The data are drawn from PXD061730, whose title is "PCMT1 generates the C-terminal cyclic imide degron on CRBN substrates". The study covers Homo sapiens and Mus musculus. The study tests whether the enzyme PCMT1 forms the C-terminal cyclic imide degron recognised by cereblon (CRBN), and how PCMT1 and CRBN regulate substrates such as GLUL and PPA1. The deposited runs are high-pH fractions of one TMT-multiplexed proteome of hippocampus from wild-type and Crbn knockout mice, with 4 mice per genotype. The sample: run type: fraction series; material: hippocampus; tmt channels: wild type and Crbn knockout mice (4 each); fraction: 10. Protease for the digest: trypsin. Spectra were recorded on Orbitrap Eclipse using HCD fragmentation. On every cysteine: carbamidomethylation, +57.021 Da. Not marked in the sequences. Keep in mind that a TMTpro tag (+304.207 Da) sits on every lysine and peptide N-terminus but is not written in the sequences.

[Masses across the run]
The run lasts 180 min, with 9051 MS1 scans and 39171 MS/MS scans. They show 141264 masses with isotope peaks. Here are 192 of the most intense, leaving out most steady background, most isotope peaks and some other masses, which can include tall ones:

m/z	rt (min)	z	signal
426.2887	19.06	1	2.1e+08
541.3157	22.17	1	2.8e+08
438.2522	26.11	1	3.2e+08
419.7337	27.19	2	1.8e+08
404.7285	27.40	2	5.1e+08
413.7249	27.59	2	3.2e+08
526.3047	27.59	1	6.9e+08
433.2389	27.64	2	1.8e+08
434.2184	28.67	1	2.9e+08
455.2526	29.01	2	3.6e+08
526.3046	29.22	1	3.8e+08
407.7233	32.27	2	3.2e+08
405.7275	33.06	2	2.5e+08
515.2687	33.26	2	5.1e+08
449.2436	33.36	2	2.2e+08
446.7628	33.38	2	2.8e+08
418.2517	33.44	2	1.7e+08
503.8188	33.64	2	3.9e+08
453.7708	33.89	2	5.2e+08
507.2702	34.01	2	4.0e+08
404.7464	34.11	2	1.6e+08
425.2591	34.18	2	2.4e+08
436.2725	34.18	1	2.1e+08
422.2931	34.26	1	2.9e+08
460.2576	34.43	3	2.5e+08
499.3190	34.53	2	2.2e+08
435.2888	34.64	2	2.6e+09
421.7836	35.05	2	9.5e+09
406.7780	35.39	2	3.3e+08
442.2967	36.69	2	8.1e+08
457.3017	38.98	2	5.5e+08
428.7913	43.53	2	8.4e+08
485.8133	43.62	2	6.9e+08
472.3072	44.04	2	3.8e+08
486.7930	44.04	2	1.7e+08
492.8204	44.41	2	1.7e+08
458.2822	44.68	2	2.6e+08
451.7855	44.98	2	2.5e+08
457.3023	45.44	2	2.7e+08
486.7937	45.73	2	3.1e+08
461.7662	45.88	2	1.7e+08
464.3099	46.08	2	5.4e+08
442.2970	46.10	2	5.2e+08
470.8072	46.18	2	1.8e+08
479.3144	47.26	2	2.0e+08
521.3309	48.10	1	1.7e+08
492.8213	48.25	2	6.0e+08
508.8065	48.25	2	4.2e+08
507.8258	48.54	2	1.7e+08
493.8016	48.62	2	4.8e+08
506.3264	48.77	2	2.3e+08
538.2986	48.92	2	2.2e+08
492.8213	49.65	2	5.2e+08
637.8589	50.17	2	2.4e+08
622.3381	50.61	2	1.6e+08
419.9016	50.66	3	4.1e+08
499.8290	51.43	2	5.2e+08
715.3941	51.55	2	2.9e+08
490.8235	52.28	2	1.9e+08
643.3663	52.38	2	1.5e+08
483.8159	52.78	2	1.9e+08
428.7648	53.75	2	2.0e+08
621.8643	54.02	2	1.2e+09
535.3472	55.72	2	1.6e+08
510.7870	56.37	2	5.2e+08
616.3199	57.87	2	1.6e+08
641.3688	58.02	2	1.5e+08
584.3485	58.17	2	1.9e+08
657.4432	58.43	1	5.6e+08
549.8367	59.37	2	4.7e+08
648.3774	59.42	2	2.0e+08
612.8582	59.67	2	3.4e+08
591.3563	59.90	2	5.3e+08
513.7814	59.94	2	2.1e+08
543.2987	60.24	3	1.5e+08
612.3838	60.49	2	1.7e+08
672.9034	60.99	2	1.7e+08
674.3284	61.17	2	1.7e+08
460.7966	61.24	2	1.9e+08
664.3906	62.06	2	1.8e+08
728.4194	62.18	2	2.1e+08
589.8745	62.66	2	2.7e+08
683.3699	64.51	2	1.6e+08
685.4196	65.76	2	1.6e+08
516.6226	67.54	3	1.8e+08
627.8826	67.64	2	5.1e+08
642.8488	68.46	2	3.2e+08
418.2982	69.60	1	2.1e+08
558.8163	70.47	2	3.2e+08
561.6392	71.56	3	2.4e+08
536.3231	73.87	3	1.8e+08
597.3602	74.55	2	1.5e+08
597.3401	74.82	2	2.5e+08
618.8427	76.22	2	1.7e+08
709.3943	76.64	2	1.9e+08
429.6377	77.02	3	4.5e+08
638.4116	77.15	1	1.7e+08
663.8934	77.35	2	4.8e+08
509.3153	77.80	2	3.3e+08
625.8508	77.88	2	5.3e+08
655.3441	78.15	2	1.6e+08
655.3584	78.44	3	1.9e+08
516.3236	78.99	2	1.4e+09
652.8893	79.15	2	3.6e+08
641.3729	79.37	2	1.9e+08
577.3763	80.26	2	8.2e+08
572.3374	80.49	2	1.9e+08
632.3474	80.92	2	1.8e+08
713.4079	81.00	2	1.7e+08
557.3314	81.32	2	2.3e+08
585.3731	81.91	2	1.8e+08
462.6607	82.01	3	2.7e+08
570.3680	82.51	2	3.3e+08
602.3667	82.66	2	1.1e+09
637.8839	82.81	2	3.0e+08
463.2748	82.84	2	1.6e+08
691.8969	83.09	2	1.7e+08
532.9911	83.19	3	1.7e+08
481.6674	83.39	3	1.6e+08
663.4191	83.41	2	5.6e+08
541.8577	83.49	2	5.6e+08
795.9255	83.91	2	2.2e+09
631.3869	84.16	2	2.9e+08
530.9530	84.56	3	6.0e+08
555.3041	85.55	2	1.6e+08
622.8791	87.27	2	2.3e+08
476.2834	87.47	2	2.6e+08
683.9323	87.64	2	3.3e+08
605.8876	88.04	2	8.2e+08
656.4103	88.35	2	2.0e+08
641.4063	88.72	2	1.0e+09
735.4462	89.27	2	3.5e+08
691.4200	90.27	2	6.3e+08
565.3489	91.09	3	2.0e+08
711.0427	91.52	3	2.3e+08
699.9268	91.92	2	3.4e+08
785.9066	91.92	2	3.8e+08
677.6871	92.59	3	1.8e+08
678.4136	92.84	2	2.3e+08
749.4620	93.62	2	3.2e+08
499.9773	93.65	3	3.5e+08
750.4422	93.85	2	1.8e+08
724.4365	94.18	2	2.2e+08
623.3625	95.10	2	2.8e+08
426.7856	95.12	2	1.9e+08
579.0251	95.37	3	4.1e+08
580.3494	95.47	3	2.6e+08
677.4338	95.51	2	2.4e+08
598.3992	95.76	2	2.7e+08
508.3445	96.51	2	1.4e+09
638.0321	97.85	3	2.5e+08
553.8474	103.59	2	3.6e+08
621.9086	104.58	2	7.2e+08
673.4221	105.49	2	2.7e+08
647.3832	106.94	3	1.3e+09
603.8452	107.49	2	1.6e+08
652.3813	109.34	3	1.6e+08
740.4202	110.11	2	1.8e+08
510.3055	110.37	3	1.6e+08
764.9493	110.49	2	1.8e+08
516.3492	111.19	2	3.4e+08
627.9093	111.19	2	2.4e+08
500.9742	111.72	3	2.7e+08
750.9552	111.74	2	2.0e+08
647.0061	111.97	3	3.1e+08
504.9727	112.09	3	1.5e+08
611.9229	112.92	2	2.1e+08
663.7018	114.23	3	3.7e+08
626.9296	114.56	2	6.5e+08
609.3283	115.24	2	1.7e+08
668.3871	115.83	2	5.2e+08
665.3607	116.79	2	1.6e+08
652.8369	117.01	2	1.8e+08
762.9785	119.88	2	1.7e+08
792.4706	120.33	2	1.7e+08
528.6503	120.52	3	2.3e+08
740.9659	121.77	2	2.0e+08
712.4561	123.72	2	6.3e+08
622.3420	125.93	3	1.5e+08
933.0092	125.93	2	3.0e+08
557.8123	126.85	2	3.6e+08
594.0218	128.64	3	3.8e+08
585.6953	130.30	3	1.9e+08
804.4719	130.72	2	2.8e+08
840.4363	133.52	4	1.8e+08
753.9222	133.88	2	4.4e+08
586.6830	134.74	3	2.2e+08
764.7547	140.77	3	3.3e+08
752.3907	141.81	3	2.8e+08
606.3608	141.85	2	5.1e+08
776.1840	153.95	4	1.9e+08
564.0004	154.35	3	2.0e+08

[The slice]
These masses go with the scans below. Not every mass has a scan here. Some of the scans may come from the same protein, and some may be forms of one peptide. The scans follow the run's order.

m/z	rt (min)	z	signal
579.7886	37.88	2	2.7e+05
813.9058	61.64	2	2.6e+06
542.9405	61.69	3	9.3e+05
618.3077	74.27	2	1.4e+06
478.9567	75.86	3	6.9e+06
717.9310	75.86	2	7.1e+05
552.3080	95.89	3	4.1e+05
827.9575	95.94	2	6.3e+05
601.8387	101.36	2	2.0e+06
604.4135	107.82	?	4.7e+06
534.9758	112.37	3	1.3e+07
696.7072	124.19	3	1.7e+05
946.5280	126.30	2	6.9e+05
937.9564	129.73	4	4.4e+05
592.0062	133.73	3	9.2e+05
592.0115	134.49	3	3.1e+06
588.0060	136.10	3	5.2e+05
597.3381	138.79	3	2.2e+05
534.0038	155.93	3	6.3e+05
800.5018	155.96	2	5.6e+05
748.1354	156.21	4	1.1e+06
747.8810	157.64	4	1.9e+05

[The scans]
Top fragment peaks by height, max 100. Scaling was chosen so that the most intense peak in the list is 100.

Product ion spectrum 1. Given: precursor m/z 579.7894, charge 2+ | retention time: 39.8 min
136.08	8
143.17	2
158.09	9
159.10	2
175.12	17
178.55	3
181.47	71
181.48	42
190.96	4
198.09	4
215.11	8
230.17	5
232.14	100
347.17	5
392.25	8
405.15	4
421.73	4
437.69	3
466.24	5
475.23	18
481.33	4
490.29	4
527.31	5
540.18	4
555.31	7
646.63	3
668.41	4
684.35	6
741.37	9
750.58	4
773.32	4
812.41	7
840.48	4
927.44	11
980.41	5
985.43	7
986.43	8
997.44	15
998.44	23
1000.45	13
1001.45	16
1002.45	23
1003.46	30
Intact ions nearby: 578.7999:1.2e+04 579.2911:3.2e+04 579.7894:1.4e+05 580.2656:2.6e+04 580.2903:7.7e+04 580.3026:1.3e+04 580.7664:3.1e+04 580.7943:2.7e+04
Call: none found

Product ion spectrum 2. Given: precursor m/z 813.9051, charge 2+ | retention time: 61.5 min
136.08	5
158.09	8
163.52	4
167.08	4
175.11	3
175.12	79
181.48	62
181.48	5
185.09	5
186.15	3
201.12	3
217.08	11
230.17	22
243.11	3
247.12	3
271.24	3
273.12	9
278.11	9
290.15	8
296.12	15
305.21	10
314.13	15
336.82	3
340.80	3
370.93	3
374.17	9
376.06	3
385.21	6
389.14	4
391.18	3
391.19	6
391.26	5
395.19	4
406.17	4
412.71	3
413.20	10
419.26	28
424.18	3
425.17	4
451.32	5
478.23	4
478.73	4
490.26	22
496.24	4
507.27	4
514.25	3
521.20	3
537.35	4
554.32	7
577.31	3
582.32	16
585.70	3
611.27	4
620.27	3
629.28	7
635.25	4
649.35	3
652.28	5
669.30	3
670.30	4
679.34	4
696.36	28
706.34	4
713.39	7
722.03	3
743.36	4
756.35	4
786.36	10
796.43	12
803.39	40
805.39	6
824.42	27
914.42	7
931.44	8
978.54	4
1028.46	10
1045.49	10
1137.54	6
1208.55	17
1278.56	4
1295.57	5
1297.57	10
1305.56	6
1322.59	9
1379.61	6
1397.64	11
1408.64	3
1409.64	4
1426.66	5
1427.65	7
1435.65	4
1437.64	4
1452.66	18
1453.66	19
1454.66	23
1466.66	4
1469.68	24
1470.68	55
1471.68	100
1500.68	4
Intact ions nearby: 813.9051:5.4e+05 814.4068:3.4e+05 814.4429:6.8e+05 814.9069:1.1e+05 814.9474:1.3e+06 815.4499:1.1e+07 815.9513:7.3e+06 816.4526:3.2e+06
Call: NYNQPSEVTDR (very high, 99%)
Matched peaks: 136.08 is immonium Y; 158.09 is y1-NH3; 175.12 is y1; 273.12 is y2-NH3; 290.15 is y2; 296.12 is int PSE-H2O; 305.21 is whole tag; 314.13 is int PSE; 374.17 is y3-NH3; 391.19 is y3; 391.26 is a1; 406.17 is int YNQ; 413.20 is int PSEV; 419.26 is b1; 490.26 is y4; 514.25 is y9-H2O++; 554.32 is a2; 582.32 is b2; 629.28 is int PSEVTD; 679.34 is b3-NH3; 696.36 is b3; 706.34 is y6; 786.36 is y7-NH3; 796.43 is a4; 803.39 is y7; 805.39 is p-NH3++; 824.42 is b4; 914.42 is y8-NH3; 931.44 is y8; 1028.46 is y9-NH3; 1045.49 is y9; 1137.54 is b7; 1208.55 is y10

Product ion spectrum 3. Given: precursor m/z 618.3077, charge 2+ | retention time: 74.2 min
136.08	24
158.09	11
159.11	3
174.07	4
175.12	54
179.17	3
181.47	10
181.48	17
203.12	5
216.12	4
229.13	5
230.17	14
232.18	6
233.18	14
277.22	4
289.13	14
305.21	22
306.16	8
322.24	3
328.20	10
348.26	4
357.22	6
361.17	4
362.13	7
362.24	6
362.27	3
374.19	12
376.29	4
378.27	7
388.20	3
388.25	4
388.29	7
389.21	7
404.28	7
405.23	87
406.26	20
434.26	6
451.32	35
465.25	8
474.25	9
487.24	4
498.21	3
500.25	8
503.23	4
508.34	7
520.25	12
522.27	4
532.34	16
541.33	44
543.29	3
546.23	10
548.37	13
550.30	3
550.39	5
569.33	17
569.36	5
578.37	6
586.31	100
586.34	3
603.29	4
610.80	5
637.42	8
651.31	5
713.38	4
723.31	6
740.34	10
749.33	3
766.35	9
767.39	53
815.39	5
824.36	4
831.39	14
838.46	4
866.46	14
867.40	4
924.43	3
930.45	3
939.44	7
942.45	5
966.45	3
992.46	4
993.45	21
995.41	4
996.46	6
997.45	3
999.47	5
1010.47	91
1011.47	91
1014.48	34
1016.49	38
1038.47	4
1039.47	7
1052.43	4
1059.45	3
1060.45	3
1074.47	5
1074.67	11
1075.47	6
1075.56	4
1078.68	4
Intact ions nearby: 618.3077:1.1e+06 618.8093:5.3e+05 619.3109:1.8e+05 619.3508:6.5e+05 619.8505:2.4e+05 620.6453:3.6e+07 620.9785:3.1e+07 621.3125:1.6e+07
Call: TYM[+15.9949]DVMR (very high, 99%)
Matched peaks: 136.08 is immonium Y; 158.09 is y1-NH3; 175.12 is y1; 289.13 is y2-NH3; 305.21 is whole tag; 306.16 is y2; 362.13 is int M[+15.9949]DV; 378.27 is a1; 388.20 is y3-NH3; 405.23 is y3; 406.26 is b1; 503.23 is y4-NH3; 520.25 is y4; 541.33 is a2; 569.33 is b2; 586.31 is p-CH4SO++; 603.29 is y5-CH4SO; 767.39 is b4-CH4SO; 831.39 is b4; 866.46 is b5-CH4SO; 930.45 is b5

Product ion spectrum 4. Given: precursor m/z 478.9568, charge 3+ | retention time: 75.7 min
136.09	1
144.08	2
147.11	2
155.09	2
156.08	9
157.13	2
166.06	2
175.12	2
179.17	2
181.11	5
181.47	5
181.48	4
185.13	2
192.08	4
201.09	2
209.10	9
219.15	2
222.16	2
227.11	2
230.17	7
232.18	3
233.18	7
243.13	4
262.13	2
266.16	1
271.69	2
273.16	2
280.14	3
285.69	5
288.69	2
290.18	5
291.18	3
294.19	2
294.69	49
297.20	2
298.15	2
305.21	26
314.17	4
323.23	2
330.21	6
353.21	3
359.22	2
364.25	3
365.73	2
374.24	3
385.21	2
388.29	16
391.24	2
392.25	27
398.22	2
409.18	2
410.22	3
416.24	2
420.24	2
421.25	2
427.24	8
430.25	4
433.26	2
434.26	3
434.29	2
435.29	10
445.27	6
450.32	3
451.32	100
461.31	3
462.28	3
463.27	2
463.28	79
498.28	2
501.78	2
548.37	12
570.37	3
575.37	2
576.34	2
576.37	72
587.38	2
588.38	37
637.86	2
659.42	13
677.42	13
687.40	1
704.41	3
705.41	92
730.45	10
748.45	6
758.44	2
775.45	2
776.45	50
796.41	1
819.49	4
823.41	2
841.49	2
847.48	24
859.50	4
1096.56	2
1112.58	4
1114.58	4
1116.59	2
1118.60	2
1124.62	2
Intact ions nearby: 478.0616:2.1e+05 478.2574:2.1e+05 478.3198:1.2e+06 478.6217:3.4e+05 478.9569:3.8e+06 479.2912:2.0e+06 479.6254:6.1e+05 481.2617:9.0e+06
Call: SALEAAHK (very high, 99%)
Matched peaks: 157.13 is int AL-CO; 181.11 is int AH-CO; 185.13 is int AL; 201.09 is int EA; 209.10 is int AH; 243.13 is int LE; 280.14 is int AAH; 294.69 is y2++; 305.21 is whole tag; 314.17 is int ALE; 330.21 is y3++; 364.25 is a1; 365.73 is y4++; 385.21 is int ALEA; 392.25 is b1; 409.18 is int EAAH; 421.25 is y5-H2O++; 430.25 is y5++; 434.29 is y1-NH3; 435.29 is a2; 445.27 is b2-H2O; 451.32 is y1; 463.28 is b2; 548.37 is a3; 570.37 is y2-H2O; 576.37 is b3; 588.38 is y2; 659.42 is y3; 677.42 is a4; 687.40 is b4-H2O; 705.41 is b4; 730.45 is y4; 748.45 is a5; 758.44 is b5-H2O; 776.45 is b5; 819.49 is a6; 841.49 is y5-H2O; 847.48 is b6; 859.50 is y5

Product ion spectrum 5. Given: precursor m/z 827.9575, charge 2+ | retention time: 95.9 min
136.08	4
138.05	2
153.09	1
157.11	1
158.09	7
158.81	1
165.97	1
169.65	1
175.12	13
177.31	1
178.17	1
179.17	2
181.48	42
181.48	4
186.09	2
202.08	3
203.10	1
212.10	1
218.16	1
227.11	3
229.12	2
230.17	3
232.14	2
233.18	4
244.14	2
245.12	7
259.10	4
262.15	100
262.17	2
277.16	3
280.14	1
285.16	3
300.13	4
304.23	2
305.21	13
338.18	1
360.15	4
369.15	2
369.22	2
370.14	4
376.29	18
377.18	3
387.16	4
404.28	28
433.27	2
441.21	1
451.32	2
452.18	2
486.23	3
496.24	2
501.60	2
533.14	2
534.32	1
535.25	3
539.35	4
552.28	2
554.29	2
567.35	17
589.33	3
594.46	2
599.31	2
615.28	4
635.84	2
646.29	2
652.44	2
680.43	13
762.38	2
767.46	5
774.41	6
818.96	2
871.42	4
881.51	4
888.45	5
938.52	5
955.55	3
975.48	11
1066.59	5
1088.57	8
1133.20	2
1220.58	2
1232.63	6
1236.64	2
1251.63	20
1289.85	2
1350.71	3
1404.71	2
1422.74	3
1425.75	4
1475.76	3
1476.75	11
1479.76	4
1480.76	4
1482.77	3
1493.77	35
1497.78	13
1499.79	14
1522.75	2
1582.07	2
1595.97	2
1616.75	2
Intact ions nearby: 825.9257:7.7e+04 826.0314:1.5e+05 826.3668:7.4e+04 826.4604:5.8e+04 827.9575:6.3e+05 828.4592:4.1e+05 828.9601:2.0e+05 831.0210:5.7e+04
Call: VYISNGQVLDSR (very high, 99%)
Matched peaks: 136.08 is immonium Y; 157.11 is y1-H2O; 158.09 is y1-NH3; 175.12 is y1; 186.09 is int GQ; 202.08 is int SN; 229.12 is int LD; 244.14 is y2-H2O; 245.12 is y2-NH3; 259.10 is int SNG; 262.15 is y2; 277.16 is int YI; 285.16 is int GQV; 300.13 is int NGQ; 305.21 is whole tag; 360.15 is y3-NH3; 376.29 is a1; 377.18 is y3; 387.16 is int SNGQ; 404.28 is b1; 539.35 is a2; 567.35 is b2; 589.33 is y5; 652.44 is a3; 680.43 is b3; 767.46 is b4; 774.41 is y7; 818.96 is p-H2O++; 871.42 is y8-NH3; 881.51 is b5; 888.45 is y8; 938.52 is b6; 975.48 is y9; 1066.59 is b7; 1088.57 is y10; 1251.63 is y11

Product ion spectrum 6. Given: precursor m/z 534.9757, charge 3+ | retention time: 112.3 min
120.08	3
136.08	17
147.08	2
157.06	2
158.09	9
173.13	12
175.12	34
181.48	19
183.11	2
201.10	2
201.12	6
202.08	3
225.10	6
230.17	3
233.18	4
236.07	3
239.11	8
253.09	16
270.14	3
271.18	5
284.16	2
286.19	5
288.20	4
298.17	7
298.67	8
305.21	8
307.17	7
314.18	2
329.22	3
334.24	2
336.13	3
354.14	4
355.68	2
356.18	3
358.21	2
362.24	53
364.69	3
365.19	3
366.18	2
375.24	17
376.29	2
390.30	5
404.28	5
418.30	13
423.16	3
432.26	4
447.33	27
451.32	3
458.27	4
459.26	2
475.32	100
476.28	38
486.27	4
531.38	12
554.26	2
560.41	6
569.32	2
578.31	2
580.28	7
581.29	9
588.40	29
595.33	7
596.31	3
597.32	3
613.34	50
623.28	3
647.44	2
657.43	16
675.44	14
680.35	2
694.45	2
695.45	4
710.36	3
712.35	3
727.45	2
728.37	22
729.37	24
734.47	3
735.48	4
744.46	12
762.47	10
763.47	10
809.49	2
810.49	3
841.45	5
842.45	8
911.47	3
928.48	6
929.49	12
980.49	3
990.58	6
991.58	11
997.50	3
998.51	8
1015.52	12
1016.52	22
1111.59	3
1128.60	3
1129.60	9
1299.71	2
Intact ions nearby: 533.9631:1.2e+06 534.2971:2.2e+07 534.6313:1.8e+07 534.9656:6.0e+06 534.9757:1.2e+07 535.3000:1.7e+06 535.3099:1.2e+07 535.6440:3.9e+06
Call: GLLSSLDHTSIR (very high, 99%)
Matched peaks: 158.09 is y1-NH3; 173.13 is int LS-CO; 175.12 is y1; 183.11 is int LS-H2O; 201.12 is int LS; 225.10 is int DH-CO; 239.11 is int HT; 253.09 is int DH; 271.18 is y2-NH3; 288.20 is y2; 298.17 is y5-H2O++; 305.21 is whole tag; 307.17 is y5++; 334.24 is a1; 336.13 is int DHT-H2O; 354.14 is int DHT; 355.68 is y6-H2O++; 358.21 is y3-NH3; 362.24 is b1; 364.69 is y6++; 366.18 is int LDH; 375.24 is y3; 447.33 is a2; 458.27 is y4-H2O; 459.26 is y4-NH3; 475.32 is b2; 476.28 is y4; 560.41 is a3; 588.40 is b3; 595.33 is y5-H2O; 596.31 is y5-NH3; 613.34 is y5; 647.44 is a4; 657.43 is b4-H2O; 675.44 is b4; 710.36 is y6-H2O; 728.37 is y6; 734.47 is a5; 744.46 is b5-H2O; 762.47 is b5; 841.45 is y7; 928.48 is y8; 990.58 is b7; 997.50 is y9-H2O; 1015.52 is y9; 1128.60 is y10

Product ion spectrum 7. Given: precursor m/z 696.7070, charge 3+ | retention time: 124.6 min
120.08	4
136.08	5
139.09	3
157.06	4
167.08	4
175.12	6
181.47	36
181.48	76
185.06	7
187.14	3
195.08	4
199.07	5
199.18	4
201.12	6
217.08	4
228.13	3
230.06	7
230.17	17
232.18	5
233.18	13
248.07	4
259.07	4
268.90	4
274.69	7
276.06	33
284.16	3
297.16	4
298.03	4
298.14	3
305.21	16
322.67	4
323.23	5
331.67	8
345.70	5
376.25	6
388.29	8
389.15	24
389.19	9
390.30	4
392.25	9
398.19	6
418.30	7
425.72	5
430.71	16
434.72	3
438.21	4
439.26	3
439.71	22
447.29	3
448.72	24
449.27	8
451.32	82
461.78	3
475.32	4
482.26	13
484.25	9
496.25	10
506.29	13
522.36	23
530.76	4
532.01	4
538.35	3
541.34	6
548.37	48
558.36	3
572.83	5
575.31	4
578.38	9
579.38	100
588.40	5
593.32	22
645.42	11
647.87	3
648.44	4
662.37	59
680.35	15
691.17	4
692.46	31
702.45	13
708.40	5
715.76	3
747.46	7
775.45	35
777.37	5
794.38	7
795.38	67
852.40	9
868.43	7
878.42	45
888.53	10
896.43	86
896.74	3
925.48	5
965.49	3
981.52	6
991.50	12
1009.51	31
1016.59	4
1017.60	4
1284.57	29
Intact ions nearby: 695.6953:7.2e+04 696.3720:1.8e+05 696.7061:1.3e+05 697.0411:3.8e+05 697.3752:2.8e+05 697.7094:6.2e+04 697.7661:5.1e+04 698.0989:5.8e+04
Call: LEDIIQM[+15.9949]TDCPK isolated at M+1 (very high, 99%)
Matched peaks: 274.69 is y2++; 305.21 is whole tag; 390.30 is a1; 418.30 is b1; 451.32 is y1; 548.37 is y2; 662.37 is b3; 708.40 is y3; 747.46 is a4; 775.45 is b4; 888.53 is b5; 1016.59 is b6; 1017.60 is b6 M+1

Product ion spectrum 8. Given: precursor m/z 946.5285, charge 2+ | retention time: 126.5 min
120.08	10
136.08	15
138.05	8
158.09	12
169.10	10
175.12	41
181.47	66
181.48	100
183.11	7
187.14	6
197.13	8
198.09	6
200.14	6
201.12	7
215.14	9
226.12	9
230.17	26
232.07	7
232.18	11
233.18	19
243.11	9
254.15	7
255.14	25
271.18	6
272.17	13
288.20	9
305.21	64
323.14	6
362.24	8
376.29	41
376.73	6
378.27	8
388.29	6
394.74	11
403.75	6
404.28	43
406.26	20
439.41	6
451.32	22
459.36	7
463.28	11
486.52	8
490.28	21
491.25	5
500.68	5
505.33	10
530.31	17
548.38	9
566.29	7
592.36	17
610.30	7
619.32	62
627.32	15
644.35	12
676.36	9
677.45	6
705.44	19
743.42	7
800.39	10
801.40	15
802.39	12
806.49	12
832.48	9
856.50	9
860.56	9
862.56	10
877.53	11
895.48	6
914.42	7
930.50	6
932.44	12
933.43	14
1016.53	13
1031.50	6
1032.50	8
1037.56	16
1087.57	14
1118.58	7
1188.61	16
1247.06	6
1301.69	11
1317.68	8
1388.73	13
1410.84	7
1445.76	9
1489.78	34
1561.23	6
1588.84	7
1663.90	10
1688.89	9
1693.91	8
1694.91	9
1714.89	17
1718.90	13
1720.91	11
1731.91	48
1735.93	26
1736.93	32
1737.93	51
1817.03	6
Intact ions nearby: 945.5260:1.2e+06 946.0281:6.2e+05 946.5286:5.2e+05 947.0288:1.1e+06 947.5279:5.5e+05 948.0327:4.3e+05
Call: none found

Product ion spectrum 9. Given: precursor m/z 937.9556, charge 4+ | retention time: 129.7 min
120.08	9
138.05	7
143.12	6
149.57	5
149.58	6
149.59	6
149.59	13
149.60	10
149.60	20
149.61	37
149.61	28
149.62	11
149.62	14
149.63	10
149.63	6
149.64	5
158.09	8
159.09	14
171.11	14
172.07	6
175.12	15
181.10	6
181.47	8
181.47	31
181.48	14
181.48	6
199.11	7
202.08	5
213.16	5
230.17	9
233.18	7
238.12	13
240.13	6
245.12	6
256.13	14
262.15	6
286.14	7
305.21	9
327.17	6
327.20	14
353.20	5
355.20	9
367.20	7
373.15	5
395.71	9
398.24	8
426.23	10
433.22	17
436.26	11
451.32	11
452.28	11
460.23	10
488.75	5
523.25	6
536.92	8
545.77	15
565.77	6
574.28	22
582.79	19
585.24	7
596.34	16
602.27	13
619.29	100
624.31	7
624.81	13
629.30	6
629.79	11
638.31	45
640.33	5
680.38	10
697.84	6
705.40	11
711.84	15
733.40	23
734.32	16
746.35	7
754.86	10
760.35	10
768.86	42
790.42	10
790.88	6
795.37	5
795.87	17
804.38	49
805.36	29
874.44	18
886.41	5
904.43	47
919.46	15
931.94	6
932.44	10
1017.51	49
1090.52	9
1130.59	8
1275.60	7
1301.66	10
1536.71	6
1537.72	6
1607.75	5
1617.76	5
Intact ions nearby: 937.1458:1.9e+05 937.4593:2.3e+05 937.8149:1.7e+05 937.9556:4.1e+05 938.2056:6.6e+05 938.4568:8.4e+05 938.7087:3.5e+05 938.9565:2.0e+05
Call: FGSHGEGNGQFNAPTGVAVDSNGNIIVADWGNSR (very high, 99%)
Matched peaks: 120.08 is immonium F; 143.12 is int VA-CO; 158.09 is y1-NH3; 159.09 is immonium W; 171.11 is int VA; 172.07 is int GN; 175.12 is y1; 181.10 is int PT-H2O; 199.11 is int PT; 202.08 is int SN; 213.16 is int IV; 238.12 is int PTG-H2O; 245.12 is y2-NH3; 256.13 is int PTG; 262.15 is y2; 286.14 is int AVD; 305.21 is whole tag; 327.17 is int APTG; 327.20 is int GVAV; 355.20 is int PTGV; 367.20 is b4++; 373.15 is int ADW; 395.71 is b5++; 398.24 is int GNII; 426.23 is int PTGVA; 433.22 is y4; 452.28 is b1; 460.23 is b6++; 488.75 is b7++; 545.77 is b8++; 574.28 is b9++; 596.34 is b3; 602.27 is y5-NH3; 619.29 is y5; 629.30 is b10-H2O++; 629.79 is b10-NH3++; 638.31 is b10++; 705.40 is a4; 711.84 is b11++; 733.40 is b4; 734.32 is y6; 760.35 is b12-NH3++; 768.86 is b12++; 790.42 is b5; 795.37 is b13-H2O++; 795.87 is b13-NH3++; 804.38 is b13++; 805.36 is y7; 886.41 is y8-H2O; 904.43 is y8; 919.46 is b6; 931.94 is b16++; 932.44 is b16++ M+1; 1017.51 is y9; 1090.52 is b8; 1130.59 is y10; 1275.60 is b10; 1301.66 is y12; 1536.71 is b12; 1537.72 is b12 M+1; 1607.75 is b13; 1617.76 is y15

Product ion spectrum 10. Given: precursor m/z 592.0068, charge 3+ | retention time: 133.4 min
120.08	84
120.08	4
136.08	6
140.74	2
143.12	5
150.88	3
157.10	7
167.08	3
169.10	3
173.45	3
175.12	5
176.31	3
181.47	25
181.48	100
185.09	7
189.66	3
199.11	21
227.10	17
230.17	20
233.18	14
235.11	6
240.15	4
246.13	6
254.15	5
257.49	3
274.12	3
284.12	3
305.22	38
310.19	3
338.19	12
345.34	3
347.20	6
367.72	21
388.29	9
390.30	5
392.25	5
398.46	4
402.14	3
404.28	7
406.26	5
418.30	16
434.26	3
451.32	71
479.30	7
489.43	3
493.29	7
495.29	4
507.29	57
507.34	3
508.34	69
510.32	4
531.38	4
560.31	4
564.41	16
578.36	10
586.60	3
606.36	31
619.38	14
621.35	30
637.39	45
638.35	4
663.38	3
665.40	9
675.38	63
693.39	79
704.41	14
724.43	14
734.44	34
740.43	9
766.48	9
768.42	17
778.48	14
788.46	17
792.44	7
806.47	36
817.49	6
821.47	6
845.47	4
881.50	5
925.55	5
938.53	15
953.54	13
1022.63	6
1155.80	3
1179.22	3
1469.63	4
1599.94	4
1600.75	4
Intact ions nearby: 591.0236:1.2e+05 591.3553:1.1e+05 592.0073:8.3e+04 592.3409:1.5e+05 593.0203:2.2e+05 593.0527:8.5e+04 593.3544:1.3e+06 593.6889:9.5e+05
Call: W[+15.9949]VSIFSPEGK (high, 90%)
Matched peaks: 120.08 is immonium F; 157.10 is int SP-CO; 167.08 is int SP-H2O; 185.09 is int SP; 199.11 is int PE-CO; 227.10 is int PE; 235.11 is int FS; 284.12 is int PEG; 305.22 is whole tag; 310.19 is y3-H2O++; 367.72 is y4++; 451.32 is y1; 479.30 is a1; 507.29 is b1; 508.34 is y2; 578.36 is a2; 606.36 is b2; 619.38 is y3-H2O; 637.39 is y3; 665.40 is a3; 675.38 is b3-H2O; 693.39 is b3; 734.44 is y4; 778.48 is a4; 788.46 is b4-H2O; 806.47 is b4; 821.47 is y5; 925.55 is a5; 953.54 is b5

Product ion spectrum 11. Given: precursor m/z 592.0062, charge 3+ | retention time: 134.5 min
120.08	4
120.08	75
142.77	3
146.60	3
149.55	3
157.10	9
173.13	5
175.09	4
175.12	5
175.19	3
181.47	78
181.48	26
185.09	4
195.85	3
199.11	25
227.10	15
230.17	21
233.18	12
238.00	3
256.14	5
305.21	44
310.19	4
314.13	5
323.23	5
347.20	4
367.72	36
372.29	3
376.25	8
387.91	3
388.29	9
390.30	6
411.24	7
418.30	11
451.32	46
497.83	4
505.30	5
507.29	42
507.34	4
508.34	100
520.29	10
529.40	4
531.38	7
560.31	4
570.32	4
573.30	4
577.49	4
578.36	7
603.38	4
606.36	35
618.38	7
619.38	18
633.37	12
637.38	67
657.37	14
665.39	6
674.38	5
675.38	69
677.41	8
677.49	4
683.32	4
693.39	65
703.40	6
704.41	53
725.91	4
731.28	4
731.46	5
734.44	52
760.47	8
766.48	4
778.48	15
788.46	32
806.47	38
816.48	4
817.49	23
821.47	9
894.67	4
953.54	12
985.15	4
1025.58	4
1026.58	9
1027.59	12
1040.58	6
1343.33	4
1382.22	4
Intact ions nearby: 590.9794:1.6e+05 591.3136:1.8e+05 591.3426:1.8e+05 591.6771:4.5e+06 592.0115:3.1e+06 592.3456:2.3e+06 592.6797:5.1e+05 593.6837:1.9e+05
The same precursor as scan 10. Recurring here: that scan's b4, b5, y1, y2, y3, y4, y4++ and y5.
Call: W[+15.9949]VSIFSPEGK (high, 90%)
Matched peaks: 120.08 is immonium F; 157.10 is int SP-CO; 185.09 is int SP; 199.11 is int PE-CO; 227.10 is int PE; 305.21 is whole tag; 310.19 is y3-H2O++; 314.13 is int SPE; 367.72 is y4++; 411.24 is y5++; 451.32 is y1; 507.29 is b1; 508.34 is y2; 578.36 is a2; 606.36 is b2; 619.38 is y3-H2O; 637.38 is y3; 665.39 is a3; 675.38 is b3-H2O; 693.39 is b3; 734.44 is y4; 778.48 is a4; 788.46 is b4-H2O; 806.47 is b4; 821.47 is y5; 953.54 is b5; 1040.58 is b6

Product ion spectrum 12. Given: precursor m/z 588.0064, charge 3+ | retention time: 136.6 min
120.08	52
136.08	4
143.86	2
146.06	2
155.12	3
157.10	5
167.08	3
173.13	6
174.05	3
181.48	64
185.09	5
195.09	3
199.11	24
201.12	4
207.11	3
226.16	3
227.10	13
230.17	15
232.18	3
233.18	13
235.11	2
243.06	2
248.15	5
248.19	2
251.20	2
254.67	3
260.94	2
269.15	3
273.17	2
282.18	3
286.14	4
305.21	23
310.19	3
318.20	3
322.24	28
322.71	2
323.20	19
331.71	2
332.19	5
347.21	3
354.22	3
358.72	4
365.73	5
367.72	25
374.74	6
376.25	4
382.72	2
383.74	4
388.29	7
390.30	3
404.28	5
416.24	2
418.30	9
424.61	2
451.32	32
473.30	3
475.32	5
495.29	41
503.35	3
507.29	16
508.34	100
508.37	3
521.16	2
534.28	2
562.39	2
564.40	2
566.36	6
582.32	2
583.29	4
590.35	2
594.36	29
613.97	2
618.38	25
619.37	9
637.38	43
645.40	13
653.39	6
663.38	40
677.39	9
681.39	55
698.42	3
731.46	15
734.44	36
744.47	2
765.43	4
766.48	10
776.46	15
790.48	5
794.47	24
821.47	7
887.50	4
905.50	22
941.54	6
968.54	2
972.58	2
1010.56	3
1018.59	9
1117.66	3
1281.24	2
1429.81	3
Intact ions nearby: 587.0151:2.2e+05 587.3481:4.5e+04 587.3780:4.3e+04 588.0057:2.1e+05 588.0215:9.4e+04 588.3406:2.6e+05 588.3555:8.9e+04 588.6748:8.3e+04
Compared with scan 11, the neutral mass is about 12.00 Da lighter. Recurring here: scan 11's y1, y2, y3, y4, y4++ and y5. Moved by the same mass: scan 11's b1 to 495.29, b2 to 594.36, b3 to 681.39, b4 to 794.47, b5 to 941.54.
Call: W[+3.9949]VSIFSPEGK (high, 90%)
Matched peaks: 120.08 is immonium F; 157.10 is int SP-CO; 167.08 is int SP-H2O; 173.13 is int SI-CO; 185.09 is int SP; 199.11 is int PE-CO; 201.12 is int SI; 207.11 is int FS-CO; 226.16 is y1++; 227.10 is int PE; 235.11 is int FS; 254.67 is y2++; 305.21 is whole tag; 310.19 is y3-H2O++; 358.72 is y4-H2O++; 367.72 is y4++; 451.32 is y1; 495.29 is b1; 508.34 is y2; 566.36 is a2; 594.36 is b2; 619.37 is y3-H2O; 637.38 is y3; 653.39 is a3; 663.38 is b3-H2O; 681.39 is b3; 734.44 is y4; 766.48 is a4; 776.46 is b4-H2O; 794.47 is b4; 821.47 is y5; 941.54 is b5; 968.54 is y6; 1010.56 is b6-H2O

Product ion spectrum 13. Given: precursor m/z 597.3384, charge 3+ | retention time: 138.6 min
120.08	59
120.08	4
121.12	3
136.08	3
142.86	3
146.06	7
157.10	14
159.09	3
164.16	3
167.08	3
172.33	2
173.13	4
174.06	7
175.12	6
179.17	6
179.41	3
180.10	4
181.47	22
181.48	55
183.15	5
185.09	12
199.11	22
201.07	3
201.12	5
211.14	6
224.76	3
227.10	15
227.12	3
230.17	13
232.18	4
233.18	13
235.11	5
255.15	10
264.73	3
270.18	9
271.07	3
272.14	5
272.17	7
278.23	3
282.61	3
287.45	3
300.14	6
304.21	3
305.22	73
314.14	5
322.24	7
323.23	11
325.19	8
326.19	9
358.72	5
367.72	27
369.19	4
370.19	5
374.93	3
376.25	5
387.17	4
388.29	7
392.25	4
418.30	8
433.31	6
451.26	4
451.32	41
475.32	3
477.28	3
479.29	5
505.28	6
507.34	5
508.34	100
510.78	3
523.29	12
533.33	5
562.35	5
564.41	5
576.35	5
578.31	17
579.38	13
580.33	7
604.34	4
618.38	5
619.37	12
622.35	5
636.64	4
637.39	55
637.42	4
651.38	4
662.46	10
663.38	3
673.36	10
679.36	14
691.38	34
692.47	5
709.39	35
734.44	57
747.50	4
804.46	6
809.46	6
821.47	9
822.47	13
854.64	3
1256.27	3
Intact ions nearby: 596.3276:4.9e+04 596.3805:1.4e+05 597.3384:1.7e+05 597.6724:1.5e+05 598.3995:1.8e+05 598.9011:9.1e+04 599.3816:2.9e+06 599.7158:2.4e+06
Compared with scan 10, the neutral mass is about 15.99 Da heavier. The peaks in common include that scan's y1, y2, y3, y4, y4++ and y5. Shifted by that mass: scan 10's b1 to 523.29, b2 to 622.35, b3 to 709.39, b4 to 822.47.
Call: W[+31.9898]VSIFSPEGK (high, 90%)
Matched peaks: 120.08 is immonium F; 157.10 is int SP-CO; 159.09 is immonium W; 167.08 is int SP-H2O; 173.13 is int SI-CO; 185.09 is int SP; 199.11 is int PE-CO; 201.12 is int SI; 227.10 is int PE; 235.11 is int FS; 305.22 is whole tag; 314.14 is int SPE; 358.72 is y4-H2O++; 367.72 is y4++; 433.31 is y1-H2O; 451.32 is y1; 508.34 is y2; 523.29 is b1; 604.34 is b2-H2O; 619.37 is y3-H2O; 622.35 is b2; 637.39 is y3; 691.38 is b3-H2O; 709.39 is b3; 734.44 is y4; 804.46 is b4-H2O; 821.47 is y5; 822.47 is b4

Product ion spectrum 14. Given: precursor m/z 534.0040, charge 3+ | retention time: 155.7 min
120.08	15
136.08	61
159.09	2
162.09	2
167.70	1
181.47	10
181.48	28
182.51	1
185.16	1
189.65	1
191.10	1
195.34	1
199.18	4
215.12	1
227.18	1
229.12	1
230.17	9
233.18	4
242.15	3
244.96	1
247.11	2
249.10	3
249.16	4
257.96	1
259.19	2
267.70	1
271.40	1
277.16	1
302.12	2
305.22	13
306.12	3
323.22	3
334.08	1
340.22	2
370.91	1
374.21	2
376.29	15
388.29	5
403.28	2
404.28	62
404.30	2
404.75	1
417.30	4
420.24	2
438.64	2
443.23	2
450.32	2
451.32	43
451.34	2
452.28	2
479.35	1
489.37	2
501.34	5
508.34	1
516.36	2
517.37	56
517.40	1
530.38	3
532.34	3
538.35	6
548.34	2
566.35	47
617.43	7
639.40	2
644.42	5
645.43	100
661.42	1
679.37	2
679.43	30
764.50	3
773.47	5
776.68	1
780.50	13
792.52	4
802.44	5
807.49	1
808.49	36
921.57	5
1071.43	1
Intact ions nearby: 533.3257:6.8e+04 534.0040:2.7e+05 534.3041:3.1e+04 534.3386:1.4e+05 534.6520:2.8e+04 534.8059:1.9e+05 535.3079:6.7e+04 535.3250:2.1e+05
Call: VIQYLLDK (very high, 99%)
Matched peaks: 136.08 is immonium Y; 199.18 is int LL-CO; 227.18 is int LL; 229.12 is int LD; 242.15 is int IQ; 249.16 is int YL-CO; 277.16 is int YL; 305.22 is whole tag; 340.22 is y3++; 376.29 is a1; 404.28 is b1; 451.32 is y1; 489.37 is a2; 517.37 is b2; 548.34 is y2-H2O; 566.35 is y2; 617.43 is a3; 645.43 is b3; 661.42 is y3-H2O; 679.43 is y3; 780.50 is a4; 792.52 is y4; 808.49 is b4; 921.57 is b5

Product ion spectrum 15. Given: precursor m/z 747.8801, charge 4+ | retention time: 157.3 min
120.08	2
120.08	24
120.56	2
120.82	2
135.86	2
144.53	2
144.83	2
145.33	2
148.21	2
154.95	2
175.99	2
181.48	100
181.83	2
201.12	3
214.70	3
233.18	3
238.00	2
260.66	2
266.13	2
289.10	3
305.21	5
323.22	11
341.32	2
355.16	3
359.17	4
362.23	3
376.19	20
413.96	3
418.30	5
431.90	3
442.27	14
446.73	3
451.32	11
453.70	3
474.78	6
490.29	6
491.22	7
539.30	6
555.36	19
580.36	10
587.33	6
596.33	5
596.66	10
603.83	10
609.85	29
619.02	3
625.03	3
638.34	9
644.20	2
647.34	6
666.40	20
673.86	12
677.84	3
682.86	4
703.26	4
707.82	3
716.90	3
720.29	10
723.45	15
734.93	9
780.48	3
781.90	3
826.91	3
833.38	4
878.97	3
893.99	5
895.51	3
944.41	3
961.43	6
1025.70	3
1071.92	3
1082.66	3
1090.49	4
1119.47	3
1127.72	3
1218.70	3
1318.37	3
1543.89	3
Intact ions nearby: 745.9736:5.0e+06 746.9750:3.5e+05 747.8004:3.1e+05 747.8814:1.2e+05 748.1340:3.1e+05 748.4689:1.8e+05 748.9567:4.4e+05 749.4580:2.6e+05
Call: HIPAPQEESACQFFFDLSEK (very high, 99%)
Matched peaks: 120.08 is immonium F; 305.21 is whole tag; 355.16 is int PQE; 362.23 is b4++; 442.27 is b1; 451.32 is y1; 474.78 is b6++; 539.30 is b7++; 555.36 is b2; 580.36 is y2; 603.83 is b8++; 638.34 is b9-H2O++; 647.34 is b9++; 673.86 is b10-H2O++; 682.86 is b10++; 723.45 is b4; 780.48 is y4; 826.91 is b12++; 895.51 is y5

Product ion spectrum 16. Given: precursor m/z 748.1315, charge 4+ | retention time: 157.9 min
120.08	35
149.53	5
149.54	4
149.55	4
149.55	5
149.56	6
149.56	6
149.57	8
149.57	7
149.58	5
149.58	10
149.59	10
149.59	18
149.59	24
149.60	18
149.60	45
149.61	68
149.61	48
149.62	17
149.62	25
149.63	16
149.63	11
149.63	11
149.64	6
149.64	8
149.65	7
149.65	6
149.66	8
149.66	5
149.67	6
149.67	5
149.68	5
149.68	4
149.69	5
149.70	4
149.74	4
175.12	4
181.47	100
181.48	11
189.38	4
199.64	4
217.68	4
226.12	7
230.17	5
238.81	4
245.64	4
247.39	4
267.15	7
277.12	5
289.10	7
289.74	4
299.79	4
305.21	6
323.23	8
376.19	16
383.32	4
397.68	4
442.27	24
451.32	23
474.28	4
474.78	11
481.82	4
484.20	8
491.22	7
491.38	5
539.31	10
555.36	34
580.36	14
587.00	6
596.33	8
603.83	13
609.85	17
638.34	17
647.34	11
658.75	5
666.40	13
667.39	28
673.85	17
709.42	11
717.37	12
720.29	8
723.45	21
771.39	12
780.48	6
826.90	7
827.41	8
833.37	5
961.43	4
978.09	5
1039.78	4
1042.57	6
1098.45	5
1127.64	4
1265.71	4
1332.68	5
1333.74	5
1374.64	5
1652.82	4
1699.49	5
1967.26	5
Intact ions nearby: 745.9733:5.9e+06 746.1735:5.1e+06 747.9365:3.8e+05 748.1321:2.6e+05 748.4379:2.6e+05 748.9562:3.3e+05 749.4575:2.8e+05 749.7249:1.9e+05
Call: HIPAPQEESACQFFFDLSEK isolated at M+1 (very high, 99%)
Matched peaks: 120.08 is immonium F; 305.21 is whole tag; 442.27 is b1; 451.32 is y1; 474.78 is b6++; 484.20 is int PQEE; 539.31 is b7++; 555.36 is b2; 580.36 is y2; 603.83 is b8++; 638.34 is b9-H2O++; 647.34 is b9++; 667.39 is y3; 673.85 is b10-H2O++; 723.45 is b4; 780.48 is y4; 826.90 is b12++; 827.41 is b12++ M+1; 1042.57 is y6

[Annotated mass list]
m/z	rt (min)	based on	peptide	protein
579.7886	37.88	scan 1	unknown	-
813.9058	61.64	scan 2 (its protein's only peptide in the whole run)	NYNQPSEVTDR	Camkv (rests on one peptide)
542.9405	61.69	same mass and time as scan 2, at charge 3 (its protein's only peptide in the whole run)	NYNQPSEVTDR	Camkv (rests on one peptide)
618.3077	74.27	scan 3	TYM[+15.9949]DVMR	Sf3b1
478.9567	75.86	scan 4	SALEAAHK	Adh5
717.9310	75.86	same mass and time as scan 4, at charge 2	SALEAAHK	Adh5
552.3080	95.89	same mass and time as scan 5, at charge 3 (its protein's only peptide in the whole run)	VYISNGQVLDSR	Selenok (rests on one peptide)
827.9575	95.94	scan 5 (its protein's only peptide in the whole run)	VYISNGQVLDSR	Selenok (rests on one peptide)
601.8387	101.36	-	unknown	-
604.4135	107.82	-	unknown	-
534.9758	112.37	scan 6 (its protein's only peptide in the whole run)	GLLSSLDHTSIR	Cyc1 (rests on one peptide)
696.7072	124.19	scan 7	LEDIIQM[+15.9949]TDCPK isolated at M+1	Rasgrf2
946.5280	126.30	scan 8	unknown	-
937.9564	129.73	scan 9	FGSHGEGNGQFNAPTGVAVDSNGNIIVADWGNSR	Trim3
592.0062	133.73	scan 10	W[+15.9949]VSIFSPEGK	Trim3
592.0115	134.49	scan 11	W[+15.9949]VSIFSPEGK	Trim3
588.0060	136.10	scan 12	W[+3.9949]VSIFSPEGK	Trim3
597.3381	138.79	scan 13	W[+31.9898]VSIFSPEGK	Trim3
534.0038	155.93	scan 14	VIQYLLDK	Rasgrf2
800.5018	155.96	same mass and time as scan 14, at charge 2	VIQYLLDK	Rasgrf2
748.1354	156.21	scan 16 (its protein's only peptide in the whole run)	HIPAPQEESACQFFFDLSEK isolated at M+1	Cwf19l1 (rests on one peptide)
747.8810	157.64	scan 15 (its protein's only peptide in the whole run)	HIPAPQEESACQFFFDLSEK	Cwf19l1 (rests on one peptide)

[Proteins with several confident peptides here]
- Scans 7 and 14: 2 peptides of Ras-specific guanine nucleotide-releasing factor 2 (Rasgrf2, P70392). These scans cover residues 935-946 and 1160-1167 of its 1189 residues.
- Scans 9, 10, 11, 12 and 13: 2 peptides of Tripartite motif-containing protein 3 (Trim3, Q9R1R2). These scans cover residues 556-565 and 659-692 of its 744 residues.